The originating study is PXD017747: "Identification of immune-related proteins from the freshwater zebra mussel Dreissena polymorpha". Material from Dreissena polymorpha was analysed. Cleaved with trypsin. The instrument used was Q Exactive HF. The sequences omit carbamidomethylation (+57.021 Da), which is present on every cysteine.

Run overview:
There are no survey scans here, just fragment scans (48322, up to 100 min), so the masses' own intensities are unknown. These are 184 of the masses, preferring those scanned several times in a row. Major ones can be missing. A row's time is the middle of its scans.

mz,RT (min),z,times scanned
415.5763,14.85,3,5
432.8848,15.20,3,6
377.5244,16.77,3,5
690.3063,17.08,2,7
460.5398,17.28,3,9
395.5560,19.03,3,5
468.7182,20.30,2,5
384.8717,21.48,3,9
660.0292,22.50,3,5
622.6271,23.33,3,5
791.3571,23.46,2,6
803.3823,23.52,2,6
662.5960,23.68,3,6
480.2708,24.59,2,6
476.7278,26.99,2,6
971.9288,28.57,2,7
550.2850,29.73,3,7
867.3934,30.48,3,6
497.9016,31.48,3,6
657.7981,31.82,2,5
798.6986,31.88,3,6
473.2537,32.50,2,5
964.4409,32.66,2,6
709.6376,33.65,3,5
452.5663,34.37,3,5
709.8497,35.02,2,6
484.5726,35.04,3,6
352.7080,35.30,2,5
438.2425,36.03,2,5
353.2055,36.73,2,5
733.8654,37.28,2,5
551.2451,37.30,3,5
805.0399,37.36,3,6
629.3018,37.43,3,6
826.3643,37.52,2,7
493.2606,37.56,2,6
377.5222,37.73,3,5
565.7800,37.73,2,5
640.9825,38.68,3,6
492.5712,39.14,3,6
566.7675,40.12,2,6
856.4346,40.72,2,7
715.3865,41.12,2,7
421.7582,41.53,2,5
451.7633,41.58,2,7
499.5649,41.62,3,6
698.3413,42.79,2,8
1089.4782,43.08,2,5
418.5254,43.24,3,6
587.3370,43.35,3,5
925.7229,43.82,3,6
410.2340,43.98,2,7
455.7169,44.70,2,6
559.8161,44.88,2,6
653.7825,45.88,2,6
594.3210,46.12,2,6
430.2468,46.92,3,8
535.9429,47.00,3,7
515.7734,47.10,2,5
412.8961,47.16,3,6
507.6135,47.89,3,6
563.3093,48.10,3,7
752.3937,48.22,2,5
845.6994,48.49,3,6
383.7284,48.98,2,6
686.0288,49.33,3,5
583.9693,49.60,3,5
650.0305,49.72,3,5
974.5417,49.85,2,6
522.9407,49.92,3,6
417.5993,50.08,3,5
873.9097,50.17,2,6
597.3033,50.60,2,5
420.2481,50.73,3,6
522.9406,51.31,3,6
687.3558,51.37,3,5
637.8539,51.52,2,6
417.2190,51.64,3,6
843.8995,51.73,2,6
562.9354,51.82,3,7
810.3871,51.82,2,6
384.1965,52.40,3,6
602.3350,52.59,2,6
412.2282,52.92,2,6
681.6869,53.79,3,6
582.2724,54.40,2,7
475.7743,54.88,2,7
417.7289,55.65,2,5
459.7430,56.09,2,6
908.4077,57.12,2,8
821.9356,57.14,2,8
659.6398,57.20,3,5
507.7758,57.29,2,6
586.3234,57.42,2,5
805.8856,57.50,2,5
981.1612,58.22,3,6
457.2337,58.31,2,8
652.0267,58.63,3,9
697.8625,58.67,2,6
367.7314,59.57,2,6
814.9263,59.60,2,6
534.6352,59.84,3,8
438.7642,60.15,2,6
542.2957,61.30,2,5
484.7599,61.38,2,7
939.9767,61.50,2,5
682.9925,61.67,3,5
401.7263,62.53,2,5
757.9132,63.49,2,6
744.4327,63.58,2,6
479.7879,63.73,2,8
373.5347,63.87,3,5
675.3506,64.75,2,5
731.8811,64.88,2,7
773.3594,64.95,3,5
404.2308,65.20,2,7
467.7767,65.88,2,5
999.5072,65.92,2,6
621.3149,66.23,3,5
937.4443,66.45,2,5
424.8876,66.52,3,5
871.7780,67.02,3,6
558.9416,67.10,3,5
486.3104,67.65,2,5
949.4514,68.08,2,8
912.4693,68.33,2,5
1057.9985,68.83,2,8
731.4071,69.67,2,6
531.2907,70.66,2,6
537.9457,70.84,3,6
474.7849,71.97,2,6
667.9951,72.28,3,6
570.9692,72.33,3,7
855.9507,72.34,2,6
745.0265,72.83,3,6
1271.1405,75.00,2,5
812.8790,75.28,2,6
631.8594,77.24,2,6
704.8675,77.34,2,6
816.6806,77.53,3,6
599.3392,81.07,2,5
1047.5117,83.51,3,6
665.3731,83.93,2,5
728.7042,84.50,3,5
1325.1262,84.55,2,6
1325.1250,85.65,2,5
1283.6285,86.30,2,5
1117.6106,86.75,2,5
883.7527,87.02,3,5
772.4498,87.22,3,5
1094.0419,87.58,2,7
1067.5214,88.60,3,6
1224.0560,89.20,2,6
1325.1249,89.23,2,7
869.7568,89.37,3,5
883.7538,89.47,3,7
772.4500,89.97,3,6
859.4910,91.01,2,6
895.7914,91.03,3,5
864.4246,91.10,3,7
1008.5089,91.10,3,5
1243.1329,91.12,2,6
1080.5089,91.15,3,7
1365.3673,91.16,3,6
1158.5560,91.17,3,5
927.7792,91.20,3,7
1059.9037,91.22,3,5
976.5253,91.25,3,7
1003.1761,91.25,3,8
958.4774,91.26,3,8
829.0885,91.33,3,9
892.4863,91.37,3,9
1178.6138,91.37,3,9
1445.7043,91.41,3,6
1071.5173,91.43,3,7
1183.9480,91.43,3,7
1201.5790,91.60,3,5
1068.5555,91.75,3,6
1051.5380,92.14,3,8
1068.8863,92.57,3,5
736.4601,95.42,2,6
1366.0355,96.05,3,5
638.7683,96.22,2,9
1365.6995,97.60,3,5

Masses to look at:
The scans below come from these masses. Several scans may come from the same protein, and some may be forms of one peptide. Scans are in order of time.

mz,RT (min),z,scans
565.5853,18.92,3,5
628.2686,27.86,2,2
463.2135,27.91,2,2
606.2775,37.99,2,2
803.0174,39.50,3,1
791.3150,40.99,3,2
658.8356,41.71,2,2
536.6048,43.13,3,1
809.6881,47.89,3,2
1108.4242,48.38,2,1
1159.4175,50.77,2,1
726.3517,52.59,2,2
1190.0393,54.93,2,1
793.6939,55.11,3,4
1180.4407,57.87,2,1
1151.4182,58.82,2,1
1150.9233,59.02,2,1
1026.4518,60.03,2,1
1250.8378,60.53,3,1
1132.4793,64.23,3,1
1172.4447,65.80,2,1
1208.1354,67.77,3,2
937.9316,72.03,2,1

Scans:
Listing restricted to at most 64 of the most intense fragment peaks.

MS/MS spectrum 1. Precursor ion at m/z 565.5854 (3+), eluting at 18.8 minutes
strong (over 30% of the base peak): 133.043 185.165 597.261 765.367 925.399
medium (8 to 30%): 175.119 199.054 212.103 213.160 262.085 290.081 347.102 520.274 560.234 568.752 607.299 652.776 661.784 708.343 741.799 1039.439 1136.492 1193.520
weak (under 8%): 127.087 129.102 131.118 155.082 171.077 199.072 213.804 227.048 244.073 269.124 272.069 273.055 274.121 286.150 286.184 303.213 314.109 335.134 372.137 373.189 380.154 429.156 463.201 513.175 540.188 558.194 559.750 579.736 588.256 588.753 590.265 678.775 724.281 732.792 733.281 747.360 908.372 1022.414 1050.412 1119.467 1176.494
Candidate: VICEGPNCGTSGCKR (high, 99%)
From: Uncharacterized protein (DPMN_031324, A0A9D4RH80)
Fragment assignments: 185.165 is a2 | 765.367 is y7 | 597.261 is y11^2 | 925.399 is y8 | 133.043 is imm. C(cam) | 568.752 is y10^2 | 607.299 is y5 | 1193.520 is y11 | 262.085 is int CE-CO | 175.119 is y1 | 741.799 is y13^2 | 1039.439 is y9 | 347.102 is int CEG | 213.160 is b2 | 290.081 is int CE | 1136.492 is y10 | 652.776 is y12-H2O^2 | 708.343 is y6 | 212.103 is int PN | 661.784 is y12^2 | 560.234 is y10-NH3^2 | 588.753 is y11-NH3^2 | 127.087 is int GP-CO | 269.124 is int GPN | 733.281 is y13-NH3^2 | 1022.414 is y9-NH3 | 588.256 is y11-H2O^2 | 373.189 is b3 | 303.213 is y2 | 463.201 is y8^2 | 732.792 is y13-H2O^2 | 155.082 is int GP | 1176.494 is y11-NH3 | 274.121 is int IC | 559.750 is y10-H2O^2 | 908.372 is y8-NH3 | 1119.467 is y10-NH3 | 747.360 is y7-H2O | 286.184 is y2-NH3 | 372.137 is int PNC | 429.156 is int GPNC | 272.069 is int CE-H2O | 590.265 is y5-NH3

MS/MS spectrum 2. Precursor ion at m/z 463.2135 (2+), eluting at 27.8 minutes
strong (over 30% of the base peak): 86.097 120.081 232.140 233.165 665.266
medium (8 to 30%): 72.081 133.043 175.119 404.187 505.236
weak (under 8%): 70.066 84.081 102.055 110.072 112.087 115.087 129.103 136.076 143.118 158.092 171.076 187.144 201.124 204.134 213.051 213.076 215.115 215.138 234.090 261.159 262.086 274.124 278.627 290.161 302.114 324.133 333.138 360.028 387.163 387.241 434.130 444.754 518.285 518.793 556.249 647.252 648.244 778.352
Candidate: FICTGDGR (high, 99%)
From: Uncharacterized protein (DPMN_031324, A0A9D4RH80)
Fragment assignments: 120.081 is imm. F | 233.165 is a2 | 86.097 is imm. L/I | 665.266 is y6 | 232.140 is y2 | 505.236 is y5 | 133.043 is imm. C(cam) | 404.187 is y4 | 175.119 is y1 | 648.244 is y6-NH3 | 261.159 is b2 | 112.087 is imm. R-NH3 | 778.352 is y7 | 647.252 is y6-H2O | 234.090 is int CT-CO | 158.092 is y1-NH3 | 262.086 is int CT | 333.138 is y6^2 | 215.115 is y2-NH3 | 324.133 is y6-H2O^2 | 387.163 is y4-NH3 | 434.130 is int CTGD | 274.124 is int IC

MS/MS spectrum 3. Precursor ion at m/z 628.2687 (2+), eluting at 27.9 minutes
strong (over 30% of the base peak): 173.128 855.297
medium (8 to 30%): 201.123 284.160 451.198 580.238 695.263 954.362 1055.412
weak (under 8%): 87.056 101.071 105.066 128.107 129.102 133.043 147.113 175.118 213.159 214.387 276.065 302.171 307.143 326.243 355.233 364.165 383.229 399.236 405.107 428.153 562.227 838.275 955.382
Candidate: SITVCDESGCK (high, 99%)
From: Uncharacterized protein (DPMN_031324, A0A9D4RH80)
Fragment assignments: 173.128 is a2 | 855.297 is y7 | 201.123 is b2 | 1055.412 is y9 | 284.160 is b3-H2O | 451.198 is y4 | 580.238 is y5 | 954.362 is y8 | 695.263 is y6 | 364.165 is y3 | 302.171 is b3 | 133.043 is imm. C(cam) | 307.143 is y2 | 129.102 is y1-H2O | 147.113 is y1 | 405.107 is int CDE | 276.065 is int CD | 562.227 is y5-H2O | 838.275 is y7-NH3 | 428.153 is y7^2 | 383.229 is b4-H2O

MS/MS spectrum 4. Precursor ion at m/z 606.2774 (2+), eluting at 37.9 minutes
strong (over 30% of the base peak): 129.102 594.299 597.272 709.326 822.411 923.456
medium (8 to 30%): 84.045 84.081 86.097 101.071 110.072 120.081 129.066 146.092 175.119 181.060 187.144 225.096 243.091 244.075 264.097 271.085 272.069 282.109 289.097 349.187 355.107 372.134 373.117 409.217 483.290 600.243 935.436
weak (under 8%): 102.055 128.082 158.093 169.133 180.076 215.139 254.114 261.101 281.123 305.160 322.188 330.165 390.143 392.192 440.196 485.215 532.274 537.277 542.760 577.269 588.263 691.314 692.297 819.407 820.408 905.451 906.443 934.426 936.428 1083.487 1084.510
Candidate: QCTIDGQSFR (high, 99%)
From: Uncharacterized protein (DPMN_031324, A0A9D4RH80)
Fragment assignments: 709.326 is y6 | 594.299 is y5 | 923.456 is y8 | 597.272 is precursor-H2O^2 | 822.411 is y7 | 175.119 is y1 | 272.069 is b2-NH3 | 86.097 is imm. L/I | 373.117 is b3-NH3 | 187.144 is int TI-CO | 101.071 is a1 | 409.217 is y3 | 84.045 is imm. Q-NH3 | 271.085 is b2-H2O | 289.097 is b2 | 372.134 is b3-H2O | 120.081 is imm. F | 600.243 is b5-H2O | 392.192 is y3-NH3 | 1083.487 is y9 | 691.314 is y6-H2O | 322.188 is y2 | 692.297 is y6-NH3 | 537.277 is y4 | 390.143 is b3 | 577.269 is y5-NH3 | 305.160 is y2-NH3 | 158.093 is y1-NH3 | 905.451 is y8-H2O | 485.215 is b4-H2O | 330.165 is int TID | 215.139 is int TI | 261.101 is a2

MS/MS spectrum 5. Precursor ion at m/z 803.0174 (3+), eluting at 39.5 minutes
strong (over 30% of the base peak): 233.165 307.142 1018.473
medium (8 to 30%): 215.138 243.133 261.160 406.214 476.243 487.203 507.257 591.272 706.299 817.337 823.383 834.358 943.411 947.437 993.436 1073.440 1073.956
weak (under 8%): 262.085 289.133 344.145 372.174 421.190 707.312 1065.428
Candidate: FICTGDGRQCTSEAGCVTVCK with an M+1 precursor (fairly high, 90%)
From: Uncharacterized protein (DPMN_031324, A0A9D4RH80)
Fragment assignments: 233.165 is a2 | 307.142 is y2 | 507.257 is y4 | 261.160 is b2 | 823.383 is y7 | 1073.440 is y19^2 | 993.436 is y18^2 | 406.214 is y3 | 289.133 is y2-H2O | 421.190 is b3 | 262.085 is int CT

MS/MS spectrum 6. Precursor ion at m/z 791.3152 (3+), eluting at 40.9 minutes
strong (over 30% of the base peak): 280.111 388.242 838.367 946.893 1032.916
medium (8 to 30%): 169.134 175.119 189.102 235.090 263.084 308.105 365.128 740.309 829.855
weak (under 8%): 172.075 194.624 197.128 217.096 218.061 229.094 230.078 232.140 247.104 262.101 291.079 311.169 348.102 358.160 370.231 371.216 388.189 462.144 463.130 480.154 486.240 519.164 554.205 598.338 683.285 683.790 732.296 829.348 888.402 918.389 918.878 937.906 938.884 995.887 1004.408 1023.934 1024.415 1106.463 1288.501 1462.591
Candidate: CFGDGCPVNGCNECEIDGRR (high, 99%)
From: Uncharacterized protein (DPMN_031324, A0A9D4RH80)
Fragment assignments: 280.111 is a2 | 838.367 is y14^2 | 388.242 is y3 | 946.893 is y16^2 | 1032.916 is y18^2 | 175.119 is y1 | 365.128 is b3 | 308.105 is b2 | 740.309 is y12^2 | 169.134 is int PV-CO | 829.855 is y14-NH3^2 | 371.216 is y3-NH3 | 683.790 is y11^2+i | 480.154 is b4 | 194.624 is y3^2 | 683.285 is y11^2 | 1004.408 is y17^2 | 1462.591 is y12-NH3 | 918.389 is y15^2 | 995.887 is y17-NH3^2 | 197.128 is int PV | 888.402 is y7-NH3 | 311.169 is int PVN | 598.338 is y5-H2O | 218.061 is int GC | 370.231 is y3-H2O | 230.078 is int GDG | 519.164 is b5-H2O | 358.160 is int EID | 486.240 is y4-NH3 | 462.144 is b4-H2O

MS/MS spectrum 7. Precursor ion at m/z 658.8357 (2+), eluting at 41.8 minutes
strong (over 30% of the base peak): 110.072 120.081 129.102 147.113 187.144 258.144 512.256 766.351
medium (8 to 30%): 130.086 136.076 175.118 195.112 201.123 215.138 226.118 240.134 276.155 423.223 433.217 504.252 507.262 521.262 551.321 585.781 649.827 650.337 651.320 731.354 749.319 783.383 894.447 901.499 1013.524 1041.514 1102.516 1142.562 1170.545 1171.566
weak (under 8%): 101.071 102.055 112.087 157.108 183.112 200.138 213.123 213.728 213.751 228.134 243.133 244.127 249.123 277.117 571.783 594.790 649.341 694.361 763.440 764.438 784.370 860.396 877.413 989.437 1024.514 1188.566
Candidate: RFEAFDKFEK (high, 99%)
From: Uncharacterized protein (DPMN_031324, A0A9D4RH80)
Fragment assignments: 129.102 is y1-H2O | 766.351 is b6 | 120.081 is imm. F | 258.144 is y2-H2O | 147.113 is y1 | 512.256 is b8-H2O^2 | 894.447 is b7 | 276.155 is y2 | 130.086 is y1-NH3 | 651.320 is b5 | 585.781 is b9^2 | 423.223 is y3 | 1013.524 is a8 | 551.321 is y4 | 649.827 is precursor-H2O^2 | 1170.545 is b9 | 749.319 is b6-NH3 | 1041.514 is b8 | 521.262 is b8^2 | 504.252 is b4 | 433.217 is b3 | 1142.562 is y9-H2O | 277.117 is int FE | 571.783 is y9-H2O^2 | 249.123 is int FE-CO | 112.087 is imm. R-NH3 | 877.413 is b7-NH3 | 244.127 is int DK | 102.055 is imm. E

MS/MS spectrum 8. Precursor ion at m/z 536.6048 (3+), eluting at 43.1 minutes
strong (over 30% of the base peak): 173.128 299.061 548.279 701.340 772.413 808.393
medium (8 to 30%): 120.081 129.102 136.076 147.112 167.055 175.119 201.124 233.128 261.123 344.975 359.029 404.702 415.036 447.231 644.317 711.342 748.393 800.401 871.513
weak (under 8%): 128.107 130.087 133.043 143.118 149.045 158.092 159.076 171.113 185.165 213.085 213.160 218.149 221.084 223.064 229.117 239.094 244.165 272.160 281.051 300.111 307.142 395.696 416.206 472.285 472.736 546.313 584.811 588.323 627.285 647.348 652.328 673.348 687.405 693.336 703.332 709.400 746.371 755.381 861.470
Candidate: RCVIDGVPYTGNTR (high, 99%)
From: Uncharacterized protein (DPMN_031324, A0A9D4RH80)
Fragment assignments: 701.340 is b6 | 808.393 is y7 | 772.413 is a7 | 548.279 is y5 | 711.342 is y6 | 644.317 is b5 | 800.401 is b7 | 136.076 is imm. Y | 175.119 is y1 | 404.702 is y7^2 | 447.231 is y4 | 673.348 is a6 | 416.206 is b3 | 158.092 is y1-NH3 | 395.696 is y7-H2O^2 | 693.336 is y6-H2O | 300.111 is b2-NH3 | 133.043 is imm. C(cam)

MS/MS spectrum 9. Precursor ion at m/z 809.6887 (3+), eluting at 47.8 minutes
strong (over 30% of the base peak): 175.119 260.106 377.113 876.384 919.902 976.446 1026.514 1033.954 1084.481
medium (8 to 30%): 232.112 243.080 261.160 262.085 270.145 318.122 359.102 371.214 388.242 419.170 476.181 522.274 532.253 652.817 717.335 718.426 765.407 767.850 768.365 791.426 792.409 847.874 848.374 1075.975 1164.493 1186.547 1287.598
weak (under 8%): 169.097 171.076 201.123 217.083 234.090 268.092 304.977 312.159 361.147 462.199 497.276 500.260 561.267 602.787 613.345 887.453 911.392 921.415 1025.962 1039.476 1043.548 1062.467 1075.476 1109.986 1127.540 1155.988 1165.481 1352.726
Candidate: VCTDLSGCTETCPGCVIEGRR (high, 99%)
From: Uncharacterized protein (DPMN_031324, A0A9D4RH80)
Fragment assignments: 919.902 is y16^2 | 1084.481 is y19^2 | 976.446 is y17^2 | 876.384 is y15^2 | 260.106 is b2 | 1026.514 is y9-NH3 | 1033.954 is y18^2 | 175.119 is y1 | 377.113 is int CTD | 388.242 is y3 | 232.112 is a2 | 848.374 is y14^2+i | 652.817 is y11^2 | 262.085 is int CT | 847.874 is y14^2 | 1075.975 is y19-NH3^2 | 1186.547 is y10-NH3 | 522.274 is y9^2 | 1164.493 is y20^2 | 717.335 is y12^2 | 371.214 is y3-NH3 | 359.102 is int CTD-H2O | 476.181 is b4 | 1287.598 is y11-NH3 | 234.090 is int CT-CO | 1075.476 is y19-H2O^2 | 1043.548 is y9 | 500.260 is y4-NH3 | 911.392 is y16-NH3^2 | 613.345 is y5-NH3 | 1155.988 is y20-NH3^2 | 201.123 is int LS | 217.083 is int TD

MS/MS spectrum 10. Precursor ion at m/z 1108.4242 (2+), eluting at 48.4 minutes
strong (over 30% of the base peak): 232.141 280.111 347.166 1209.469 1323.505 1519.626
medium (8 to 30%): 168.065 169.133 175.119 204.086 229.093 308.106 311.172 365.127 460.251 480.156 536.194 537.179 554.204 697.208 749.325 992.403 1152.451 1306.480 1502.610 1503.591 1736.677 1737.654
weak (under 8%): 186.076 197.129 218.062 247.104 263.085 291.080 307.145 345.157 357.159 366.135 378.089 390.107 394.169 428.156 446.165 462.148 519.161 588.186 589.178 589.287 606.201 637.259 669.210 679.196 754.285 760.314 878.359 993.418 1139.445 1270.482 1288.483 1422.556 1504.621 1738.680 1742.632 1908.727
Relative to scan 6, this peptide measures about 156.09 Da lighter. The peaks in common include scan 6's b2, b3, b4 and y1. Moved by the same mass, divided by the ion's charge: scan 6's y14^2 to 760.314 (y13^2 here).
Candidate: CFGDGCPVNGCNECEIDGR (fairly high, 90%)
From: Uncharacterized protein (DPMN_031324, A0A9D4RH80)
Fragment assignments: 1519.626 is y13 | 232.141 is y2 | 1323.505 is y11 | 280.111 is a2 | 1209.469 is y10 | 347.166 is y3 | 749.325 is y6 | 480.156 is b4 | 365.127 is b3 | 308.106 is b2 | 1502.610 is y13-NH3 | 992.403 is y8 | 537.179 is b5 | 460.251 is y4 | 1736.677 is y15 | 1152.451 is y9 | 1306.480 is y11-NH3 | 169.133 is int PV-CO | 175.119 is y1 | 697.208 is b6 | 311.172 is int PVN | 760.314 is y13^2 | 589.287 is y5 | 679.196 is b6-H2O | 519.161 is b5-H2O | 197.129 is int PV | 1908.727 is y17 | 390.107 is int GDGC | 1422.556 is y12 | 878.359 is y7 | 462.148 is b4-H2O | 669.210 is a6 | 357.159 is int CPV

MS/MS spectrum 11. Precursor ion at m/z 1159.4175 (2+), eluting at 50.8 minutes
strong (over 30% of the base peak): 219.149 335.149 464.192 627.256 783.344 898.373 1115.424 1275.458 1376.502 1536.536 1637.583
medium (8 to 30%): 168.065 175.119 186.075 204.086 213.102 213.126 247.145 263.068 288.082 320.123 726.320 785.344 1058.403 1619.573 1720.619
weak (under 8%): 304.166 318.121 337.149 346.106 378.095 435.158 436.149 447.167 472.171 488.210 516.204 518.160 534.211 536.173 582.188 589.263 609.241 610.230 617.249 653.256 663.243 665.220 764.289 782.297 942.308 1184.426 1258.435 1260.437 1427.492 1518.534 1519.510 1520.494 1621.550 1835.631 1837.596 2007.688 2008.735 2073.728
Candidate: VFGDN[Deamidated]M[Oxidation]TCTCGCDGVYECR (high, 98%)
From: Uncharacterized protein (DPMN_031324, A0A9D4RH80)
Fragment assignments: 627.256 is y4 | 783.344 is y6 | 1115.424 is y9 | 335.149 is y2 | 1376.502 is y11 | 1275.458 is y10 | 1536.536 is y12 | 464.192 is y3 | 219.149 is a2 | 1637.583 is y13 | 898.373 is y7 | 175.119 is y1 | 1058.403 is y8 | 247.145 is b2 | 726.320 is y5 | 320.123 is int FGD | 288.082 is int GDN[Deamidated] | 1619.573 is y13-H2O | 1720.619 is y14-CH4SO | 263.068 is int N[Deamidated]M[Oxidation] | 318.121 is y2-NH3 | 2007.688 is y17-CH4SO | 516.204 is b5-H2O | 1519.510 is y12-NH3 | 764.289 is b7-H2O | 1258.435 is y10-NH3 | 378.095 is int DN[Deamidated]M[Oxidation] | 610.230 is y4-NH3 | 1518.534 is y12-H2O | 304.166 is b3 | 663.243 is b6-H2O | 1260.437 is b11 | 609.241 is y4-H2O | 782.297 is b7 | 447.167 is y3-NH3

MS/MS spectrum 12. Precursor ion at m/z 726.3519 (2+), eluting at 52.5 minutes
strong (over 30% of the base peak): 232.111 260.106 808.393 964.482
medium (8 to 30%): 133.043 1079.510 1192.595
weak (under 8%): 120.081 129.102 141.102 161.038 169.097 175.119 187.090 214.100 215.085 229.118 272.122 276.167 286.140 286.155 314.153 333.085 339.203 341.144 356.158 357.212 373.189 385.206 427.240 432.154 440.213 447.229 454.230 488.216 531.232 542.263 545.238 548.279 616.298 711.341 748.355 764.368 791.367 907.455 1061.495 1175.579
Against scan 8, this peptide measures about 156.10 Da lighter. Shared peaks include scan 8's y1, y4, y5, y6 and y7. Moved by the same mass: that scan's b3 to 260.106 (b2 here), b5 to 488.216 (b4 here), b6 to 545.238 (b5 here).
Candidate: CVIDGVPYTGNTR (high, 99%)
From: Uncharacterized protein (DPMN_031324, A0A9D4RH80)
Fragment assignments: 808.393 is y7 | 232.111 is a2 | 260.106 is b2 | 964.482 is y9 | 1192.595 is y11 | 1079.510 is y10 | 133.043 is a1 | 791.367 is y7-NH3 | 373.189 is b3 | 175.119 is y1 | 907.455 is y8 | 286.140 is int IDG | 447.229 is y4 | 545.238 is b5 | 548.279 is y5 | 488.216 is b4 | 711.341 is y6 | 229.118 is int ID | 385.206 is int VIDG | 272.122 is int DGV | 276.167 is y2 | 454.230 is y8^2 | 1061.495 is y10-H2O

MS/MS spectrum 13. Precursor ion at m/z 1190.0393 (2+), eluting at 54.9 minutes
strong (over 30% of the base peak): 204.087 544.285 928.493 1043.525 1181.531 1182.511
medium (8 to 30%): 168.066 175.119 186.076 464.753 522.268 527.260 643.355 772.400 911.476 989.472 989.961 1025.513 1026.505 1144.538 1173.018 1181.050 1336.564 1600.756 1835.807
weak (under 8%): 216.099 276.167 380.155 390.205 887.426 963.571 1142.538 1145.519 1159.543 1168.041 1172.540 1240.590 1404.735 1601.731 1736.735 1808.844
Candidate: NTGESCLSCIVDDREVPGNTR (high, 99%)
From: Uncharacterized protein (DPMN_031324, A0A9D4RH80)
Fragment assignments: 1181.531 is precursor-NH3^2 | 1043.525 is y9 | 544.285 is y5 | 928.493 is y8 | 1181.050 is precursor-H2O^2 | 643.355 is y6 | 175.119 is y1 | 772.400 is y7 | 527.260 is y5-NH3 | 1835.807 is b16 | 1026.505 is y9-NH3 | 989.472 is y17^2 | 1025.513 is y9-H2O | 911.476 is y8-NH3 | 1600.756 is y14-NH3 | 1336.564 is b12 | 1240.590 is y11-NH3 | 216.099 is b2 | 1736.735 is b15 | 390.205 is y3 | 276.167 is y2

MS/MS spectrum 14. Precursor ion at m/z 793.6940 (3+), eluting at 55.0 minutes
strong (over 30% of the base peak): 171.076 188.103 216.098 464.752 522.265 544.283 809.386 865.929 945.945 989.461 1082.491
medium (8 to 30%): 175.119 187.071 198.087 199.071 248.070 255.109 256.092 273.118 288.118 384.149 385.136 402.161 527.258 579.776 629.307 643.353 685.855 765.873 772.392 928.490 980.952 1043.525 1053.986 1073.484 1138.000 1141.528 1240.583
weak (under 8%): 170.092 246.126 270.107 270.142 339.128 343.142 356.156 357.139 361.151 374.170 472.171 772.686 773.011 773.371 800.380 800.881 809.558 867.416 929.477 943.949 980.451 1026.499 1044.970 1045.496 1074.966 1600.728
The same neutral mass as scan 13, at another charge and at about the same time. Shared peaks include scan 13's b2, y1, y5, y6, y7, y8, y9 and y17^2.
Candidate: NTGESCLSCIVDDREVPGNTR (high, 99%)
From: Uncharacterized protein (DPMN_031324, A0A9D4RH80)
Fragment assignments: 989.461 is y17^2 | 809.386 is y14^2 | 1082.491 is y19^2 | 522.265 is y9^2 | 216.098 is b2 | 865.929 is y15^2 | 188.103 is a2 | 945.945 is y16^2 | 544.283 is y5 | 464.752 is y8^2 | 765.873 is y13^2 | 199.071 is b2-NH3 | 643.353 is y6 | 1053.986 is y18^2 | 175.119 is y1 | 1043.525 is y9 | 248.070 is int SC | 256.092 is b3-NH3 | 629.307 is y11^2 | 685.855 is y12^2 | 579.776 is y10^2 | 527.258 is y5-NH3 | 384.149 is b4-H2O | 255.109 is b3-H2O | 1073.484 is y19-H2O^2 | 1141.528 is y10-NH3 | 928.490 is y8 | 198.087 is b2-H2O | 980.952 is y17-NH3^2 | 273.118 is b3 | 402.161 is b4 | 385.136 is b4-NH3 | 1240.583 is y11-NH3 | 772.392 is y7 | 187.071 is int GE | 288.118 is int TGE | 1044.970 is y18-H2O^2 | 980.451 is y17-H2O^2 | 1600.728 is y14-NH3 | 800.881 is y14-NH3^2 | 1026.499 is y9-NH3 | 472.171 is b5-NH3 | 374.170 is a4 | 270.107 is int TGE-H2O | 800.380 is y14-H2O^2

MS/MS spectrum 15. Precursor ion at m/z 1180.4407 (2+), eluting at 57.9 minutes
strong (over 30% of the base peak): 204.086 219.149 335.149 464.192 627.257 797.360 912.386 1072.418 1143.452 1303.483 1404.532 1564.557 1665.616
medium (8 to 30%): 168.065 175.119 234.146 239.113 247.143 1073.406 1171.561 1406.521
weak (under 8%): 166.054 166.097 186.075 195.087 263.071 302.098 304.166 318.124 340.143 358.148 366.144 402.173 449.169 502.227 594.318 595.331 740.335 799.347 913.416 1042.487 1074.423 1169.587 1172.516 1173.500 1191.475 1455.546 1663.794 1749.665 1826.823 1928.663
Candidate: not identified

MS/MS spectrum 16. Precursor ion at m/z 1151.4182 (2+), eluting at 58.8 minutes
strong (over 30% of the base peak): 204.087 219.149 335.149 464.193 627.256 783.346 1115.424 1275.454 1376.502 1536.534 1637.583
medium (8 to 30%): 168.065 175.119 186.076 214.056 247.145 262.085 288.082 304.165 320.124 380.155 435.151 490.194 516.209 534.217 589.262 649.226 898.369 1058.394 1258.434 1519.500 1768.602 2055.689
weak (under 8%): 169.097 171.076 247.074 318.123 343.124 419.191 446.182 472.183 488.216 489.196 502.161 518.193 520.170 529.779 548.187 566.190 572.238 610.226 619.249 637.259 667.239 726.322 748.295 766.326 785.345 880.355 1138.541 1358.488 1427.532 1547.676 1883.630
Against scan 11, this peptide measures about 16.00 Da lighter. The peaks in common include that scan's y6, y7, y8, y9, y10, y11, y12 and y13.
Candidate: VFGDN[Deamidated]MTCTCGCDGVYECR (high, 99%)
From: Uncharacterized protein (DPMN_031324, A0A9D4RH80)
Fragment assignments: 783.346 is y6 | 627.256 is y4 | 335.149 is y2 | 1536.534 is y12 | 1637.583 is y13 | 1376.502 is y11 | 1115.424 is y9 | 1275.454 is y10 | 219.149 is a2 | 464.193 is y3 | 435.151 is int FGDN[Deamidated] | 175.119 is y1 | 898.369 is y7 | 247.145 is b2 | 1058.394 is y8 | 534.217 is b5 | 320.124 is int FGD | 1768.602 is y14 | 288.082 is int GDN[Deamidated] | 516.209 is b5-H2O | 2055.689 is y17 | 304.165 is b3 | 1519.500 is b13 | 262.085 is int TC | 1258.434 is y10-NH3 | 1883.630 is y15 | 748.295 is b7-H2O | 318.123 is y2-NH3 | 247.074 is int N[Deamidated]M | 726.322 is y5 | 419.191 is b4 | 1358.488 is y11-H2O | 766.326 is y6-NH3 | 610.226 is y4-NH3 | 880.355 is y7-H2O | 446.182 is y3-H2O

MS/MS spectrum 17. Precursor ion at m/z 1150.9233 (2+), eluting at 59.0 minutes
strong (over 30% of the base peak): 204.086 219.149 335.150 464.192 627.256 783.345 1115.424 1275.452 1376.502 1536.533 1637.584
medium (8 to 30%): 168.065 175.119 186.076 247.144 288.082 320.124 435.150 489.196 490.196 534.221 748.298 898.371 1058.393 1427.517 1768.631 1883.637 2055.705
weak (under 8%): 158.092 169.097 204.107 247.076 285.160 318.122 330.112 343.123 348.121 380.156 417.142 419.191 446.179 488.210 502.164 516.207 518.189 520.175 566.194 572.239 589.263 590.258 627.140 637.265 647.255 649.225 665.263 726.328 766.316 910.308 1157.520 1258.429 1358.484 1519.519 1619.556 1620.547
Compared with scan 16, this peptide measures about 0.99 Da lighter. Shared peaks include that scan's y7, y8, y9, y10, y11, y12, y13 and y14.
Candidate: VFGDNMTCTCGCDGVYECR (fairly high, 90%)
From: Uncharacterized protein (DPMN_031324, A0A9D4RH80)
Fragment assignments: 783.345 is y6 | 627.256 is y4 | 1536.533 is y12 | 1115.424 is y9 | 1376.502 is y11 | 1637.584 is y13 | 1275.452 is y10 | 335.150 is y2 | 219.149 is a2 | 464.192 is y3 | 898.371 is y7 | 175.119 is y1 | 247.144 is b2 | 1768.631 is y14 | 1058.393 is y8 | 320.124 is int FGD | 748.298 is b7-NH3 | 766.316 is y6-NH3 | 1258.429 is y10-NH3 | 726.328 is y5 | 1519.519 is y12-NH3 | 419.191 is b4 | 516.207 is b5-NH3 | 1358.484 is y11-H2O | 446.179 is y3-H2O | 318.122 is y2-NH3 | 1620.547 is y13-NH3 | 1619.556 is y13-H2O | 647.255 is b6-NH3 | 158.092 is y1-NH3

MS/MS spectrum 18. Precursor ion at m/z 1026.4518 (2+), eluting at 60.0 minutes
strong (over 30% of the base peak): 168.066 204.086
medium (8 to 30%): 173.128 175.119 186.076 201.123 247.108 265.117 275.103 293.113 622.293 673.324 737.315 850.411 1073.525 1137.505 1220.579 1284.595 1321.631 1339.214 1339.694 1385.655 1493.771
Candidate: EYESGTTFDATLDATQM[Oxidation]R (fairly high, 90%)
From: Uncharacterized protein (DPMN_031324, A0A9D4RH80)
Fragment assignments: 1321.631 is y12-CH4SO | 265.117 is a2 | 275.103 is b2-H2O | 175.119 is y1 | 1073.525 is y10-CH4SO | 673.324 is y6-CH4SO | 1137.505 is y10 | 850.411 is y7 | 1385.655 is y12 | 622.293 is y5 | 293.113 is b2 | 1284.595 is y11 | 737.315 is y6

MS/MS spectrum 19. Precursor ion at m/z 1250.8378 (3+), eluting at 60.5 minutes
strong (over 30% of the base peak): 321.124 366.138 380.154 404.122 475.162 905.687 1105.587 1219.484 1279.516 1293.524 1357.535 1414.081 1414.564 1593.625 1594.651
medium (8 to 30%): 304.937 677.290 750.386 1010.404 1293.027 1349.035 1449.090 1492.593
Candidate: KGNAEHLCTCFCDGTHSCTGSGFEISCLGGECAA (low, 60%); alternatively another sequence or form (low, 40%)
From: Uncharacterized protein (DPMN_031324, A0A9D4RH80), if the peptide is right
Fragment assignments: 321.124 is y3 | 1593.625 is b13 | 1357.535 is b24^2 | 1293.524 is b23^2+i | 1414.081 is b25^2 | 1219.484 is b22^2 | 404.122 is int GGEC | 1293.027 is b23^2 | 1349.035 is b24-NH3^2 | 750.386 is b7 | 1449.090 is b26-NH3^2 | 677.290 is y7

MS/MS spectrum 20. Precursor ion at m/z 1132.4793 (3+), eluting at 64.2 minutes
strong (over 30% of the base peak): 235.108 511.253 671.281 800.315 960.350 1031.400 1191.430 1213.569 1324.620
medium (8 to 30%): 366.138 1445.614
Candidate: YAGNTQFEIFHSSYGINM[Oxidation]QCACECGGSYK (medium, 80%); alternatively YAGNTQFEIFH[Oxidation]SSYGINMQCACECGGSYK (very low, 5%)
From: Uncharacterized protein (DPMN_031324, A0A9D4RH80)
Fragment assignments, taking the likeliest candidate: 1191.430 is y10 | 960.350 is y8 | 1031.400 is y9 | 671.281 is y6 | 235.108 is b2 | 511.253 is y5 | 800.315 is y7

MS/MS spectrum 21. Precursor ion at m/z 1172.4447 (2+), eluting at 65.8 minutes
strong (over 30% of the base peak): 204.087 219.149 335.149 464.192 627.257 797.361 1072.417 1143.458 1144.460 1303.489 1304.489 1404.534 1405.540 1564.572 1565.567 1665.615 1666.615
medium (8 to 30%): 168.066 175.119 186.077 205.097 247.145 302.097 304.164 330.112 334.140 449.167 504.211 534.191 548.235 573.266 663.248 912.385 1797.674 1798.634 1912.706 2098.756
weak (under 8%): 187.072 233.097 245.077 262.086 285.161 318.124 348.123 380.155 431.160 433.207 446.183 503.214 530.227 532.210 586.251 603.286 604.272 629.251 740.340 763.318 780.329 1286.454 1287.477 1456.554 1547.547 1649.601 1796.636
Candidate: unassigned

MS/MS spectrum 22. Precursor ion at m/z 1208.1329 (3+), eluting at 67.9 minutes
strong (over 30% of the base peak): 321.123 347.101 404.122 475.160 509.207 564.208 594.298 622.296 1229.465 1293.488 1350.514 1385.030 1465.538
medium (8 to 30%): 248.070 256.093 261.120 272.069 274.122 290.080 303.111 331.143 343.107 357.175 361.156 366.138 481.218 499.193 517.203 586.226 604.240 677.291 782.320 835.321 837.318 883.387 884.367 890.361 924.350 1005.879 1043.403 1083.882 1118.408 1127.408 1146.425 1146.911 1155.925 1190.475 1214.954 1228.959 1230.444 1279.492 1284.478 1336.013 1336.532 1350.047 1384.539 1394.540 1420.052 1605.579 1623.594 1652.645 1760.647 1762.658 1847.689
Candidate: GNAEHLCTCFCDGTHSCTGSGFEISCLGGECAA (high, 99%)
From: Uncharacterized protein (DPMN_031324, A0A9D4RH80)
Fragment assignments: 321.123 is y3 | 622.296 is b6 | 1293.488 is b23^2 | 1465.538 is b12 | 509.207 is b5 | 404.122 is int GGEC | 564.208 is y6 | 1350.514 is b11 | 347.101 is int GEC | 594.298 is a6 | 1385.030 is b25-NH3^2 | 1229.465 is b22^2+i | 303.111 is y3-H2O | 677.291 is y7 | 290.080 is int EC | 782.320 is b7 | 924.350 is y9 | 1118.408 is b20-NH3^2 | 1350.047 is b24^2 | 1228.959 is b22^2 | 1384.539 is b25-H2O^2 | 481.218 is a5 | 1623.594 is b14 | 1190.475 is b10 | 248.070 is int SC | 274.122 is int LC | 1146.911 is b21-NH3^2 | 1284.478 is b23-H2O^2 | 1146.425 is b21-H2O^2 | 1043.403 is b9 | 1760.647 is b15 | 1605.579 is b14-H2O | 272.069 is int EC-H2O | 1847.689 is b16 | 883.387 is b8 | 357.175 is int LGGE | 837.318 is y8 | 331.143 is int CLG | 361.156 is int ISC

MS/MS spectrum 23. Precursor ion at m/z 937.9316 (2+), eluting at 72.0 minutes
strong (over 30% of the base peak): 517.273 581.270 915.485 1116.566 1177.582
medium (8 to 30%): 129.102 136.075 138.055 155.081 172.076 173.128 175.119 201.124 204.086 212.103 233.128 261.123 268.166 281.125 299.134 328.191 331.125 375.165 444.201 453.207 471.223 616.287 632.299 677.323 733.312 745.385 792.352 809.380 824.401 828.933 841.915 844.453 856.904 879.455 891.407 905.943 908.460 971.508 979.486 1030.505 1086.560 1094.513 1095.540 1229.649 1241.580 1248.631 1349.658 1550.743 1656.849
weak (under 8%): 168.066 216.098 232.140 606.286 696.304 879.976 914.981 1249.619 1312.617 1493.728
Candidate: YPGGSTAFDAVIDGTTM[Oxidation]R (high, 99%)
From: Uncharacterized protein (DPMN_031324, A0A9D4RH80)
Fragment assignments: 517.273 is y5-CH4SO | 1177.582 is y11-CH4SO | 581.270 is y5 | 915.485 is y9-CH4SO | 136.075 is imm. Y | 212.103 is int PGG | 1550.743 is y16-CH4SO | 745.385 is y7-CH4SO | 233.128 is a2 | 175.119 is y1 | 1241.580 is y11 | 261.123 is b2 | 1094.513 is y10 | 809.380 is y7 | 632.299 is y6-CH4SO | 844.453 is y8-CH4SO | 979.486 is y9 | 299.134 is int PGGS | 471.223 is int PGGSTA | 1349.658 is y13-CH4SO | 792.352 is y7-NH3 | 375.165 is b4 | 1312.617 is y12 | 696.304 is y6 | 1493.728 is y15-CH4SO

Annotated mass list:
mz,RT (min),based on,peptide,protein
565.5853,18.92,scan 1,VICEGPNCGTSGCKR,Uncharacterized protein (A0A9D4RH80)
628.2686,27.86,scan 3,SITVCDESGCK,Uncharacterized protein (A0A9D4RH80)
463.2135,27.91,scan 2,FICTGDGR,Uncharacterized protein (A0A9D4RH80)
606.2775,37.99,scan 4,QCTIDGQSFR,Uncharacterized protein (A0A9D4RH80)
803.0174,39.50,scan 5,FICTGDGRQCTSEAGCVTVCK with an M+1 precursor,Uncharacterized protein (A0A9D4RH80)
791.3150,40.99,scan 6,CFGDGCPVNGCNECEIDGRR,Uncharacterized protein (A0A9D4RH80)
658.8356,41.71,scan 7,RFEAFDKFEK,Uncharacterized protein (A0A9D4RH80)
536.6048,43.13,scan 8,RCVIDGVPYTGNTR,Uncharacterized protein (A0A9D4RH80)
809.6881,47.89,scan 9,VCTDLSGCTETCPGCVIEGRR,Uncharacterized protein (A0A9D4RH80)
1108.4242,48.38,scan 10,CFGDGCPVNGCNECEIDGR,Uncharacterized protein (A0A9D4RH80)
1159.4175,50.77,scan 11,VFGDN[Deamidated]M[Oxidation]TCTCGCDGVYECR,Uncharacterized protein (A0A9D4RH80)
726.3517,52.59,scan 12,CVIDGVPYTGNTR,Uncharacterized protein (A0A9D4RH80)
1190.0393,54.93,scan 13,NTGESCLSCIVDDREVPGNTR,Uncharacterized protein (A0A9D4RH80)
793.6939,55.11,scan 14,NTGESCLSCIVDDREVPGNTR,Uncharacterized protein (A0A9D4RH80)
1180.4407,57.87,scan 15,no label,-
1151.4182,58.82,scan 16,VFGDN[Deamidated]MTCTCGCDGVYECR,Uncharacterized protein (A0A9D4RH80)
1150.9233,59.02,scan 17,VFGDNMTCTCGCDGVYECR,Uncharacterized protein (A0A9D4RH80)
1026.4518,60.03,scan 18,EYESGTTFDATLDATQM[Oxidation]R,Uncharacterized protein (A0A9D4RH80)
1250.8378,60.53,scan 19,KGNAEHLCTCFCDGTHSCTGSGFEISCLGGECAA (uncertain),"Uncharacterized protein (A0A9D4RH80), if the peptide is right"
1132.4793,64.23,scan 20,YAGNTQFEIFHSSYGINM[Oxidation]QCACECGGSYK (site uncertain),Uncharacterized protein (A0A9D4RH80)
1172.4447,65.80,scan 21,no label,-
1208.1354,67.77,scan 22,GNAEHLCTCFCDGTHSCTGSGFEISCLGGECAA,Uncharacterized protein (A0A9D4RH80)
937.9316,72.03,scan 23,YPGGSTAFDAVIDGTTM[Oxidation]R,Uncharacterized protein (A0A9D4RH80)

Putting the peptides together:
- Scans 1, 2, 3, 4, 5, 6, 7, 8, 9, 10, 11, 12, 13, 14, 16, 17, 18, 20, 22 and 23: 17 peptides of Uncharacterized protein (DPMN_031324, A0A9D4RH80). These scans cover residues 1162-1171, 1337-1357, 1467-1476, 1486-1504, 1748-1765, 1801-1818, 1944-1993, 2003-2022, 2114-2145, 2172-2199 and 2205-2237 of its 3067 residues. Scan 19 may belong here too.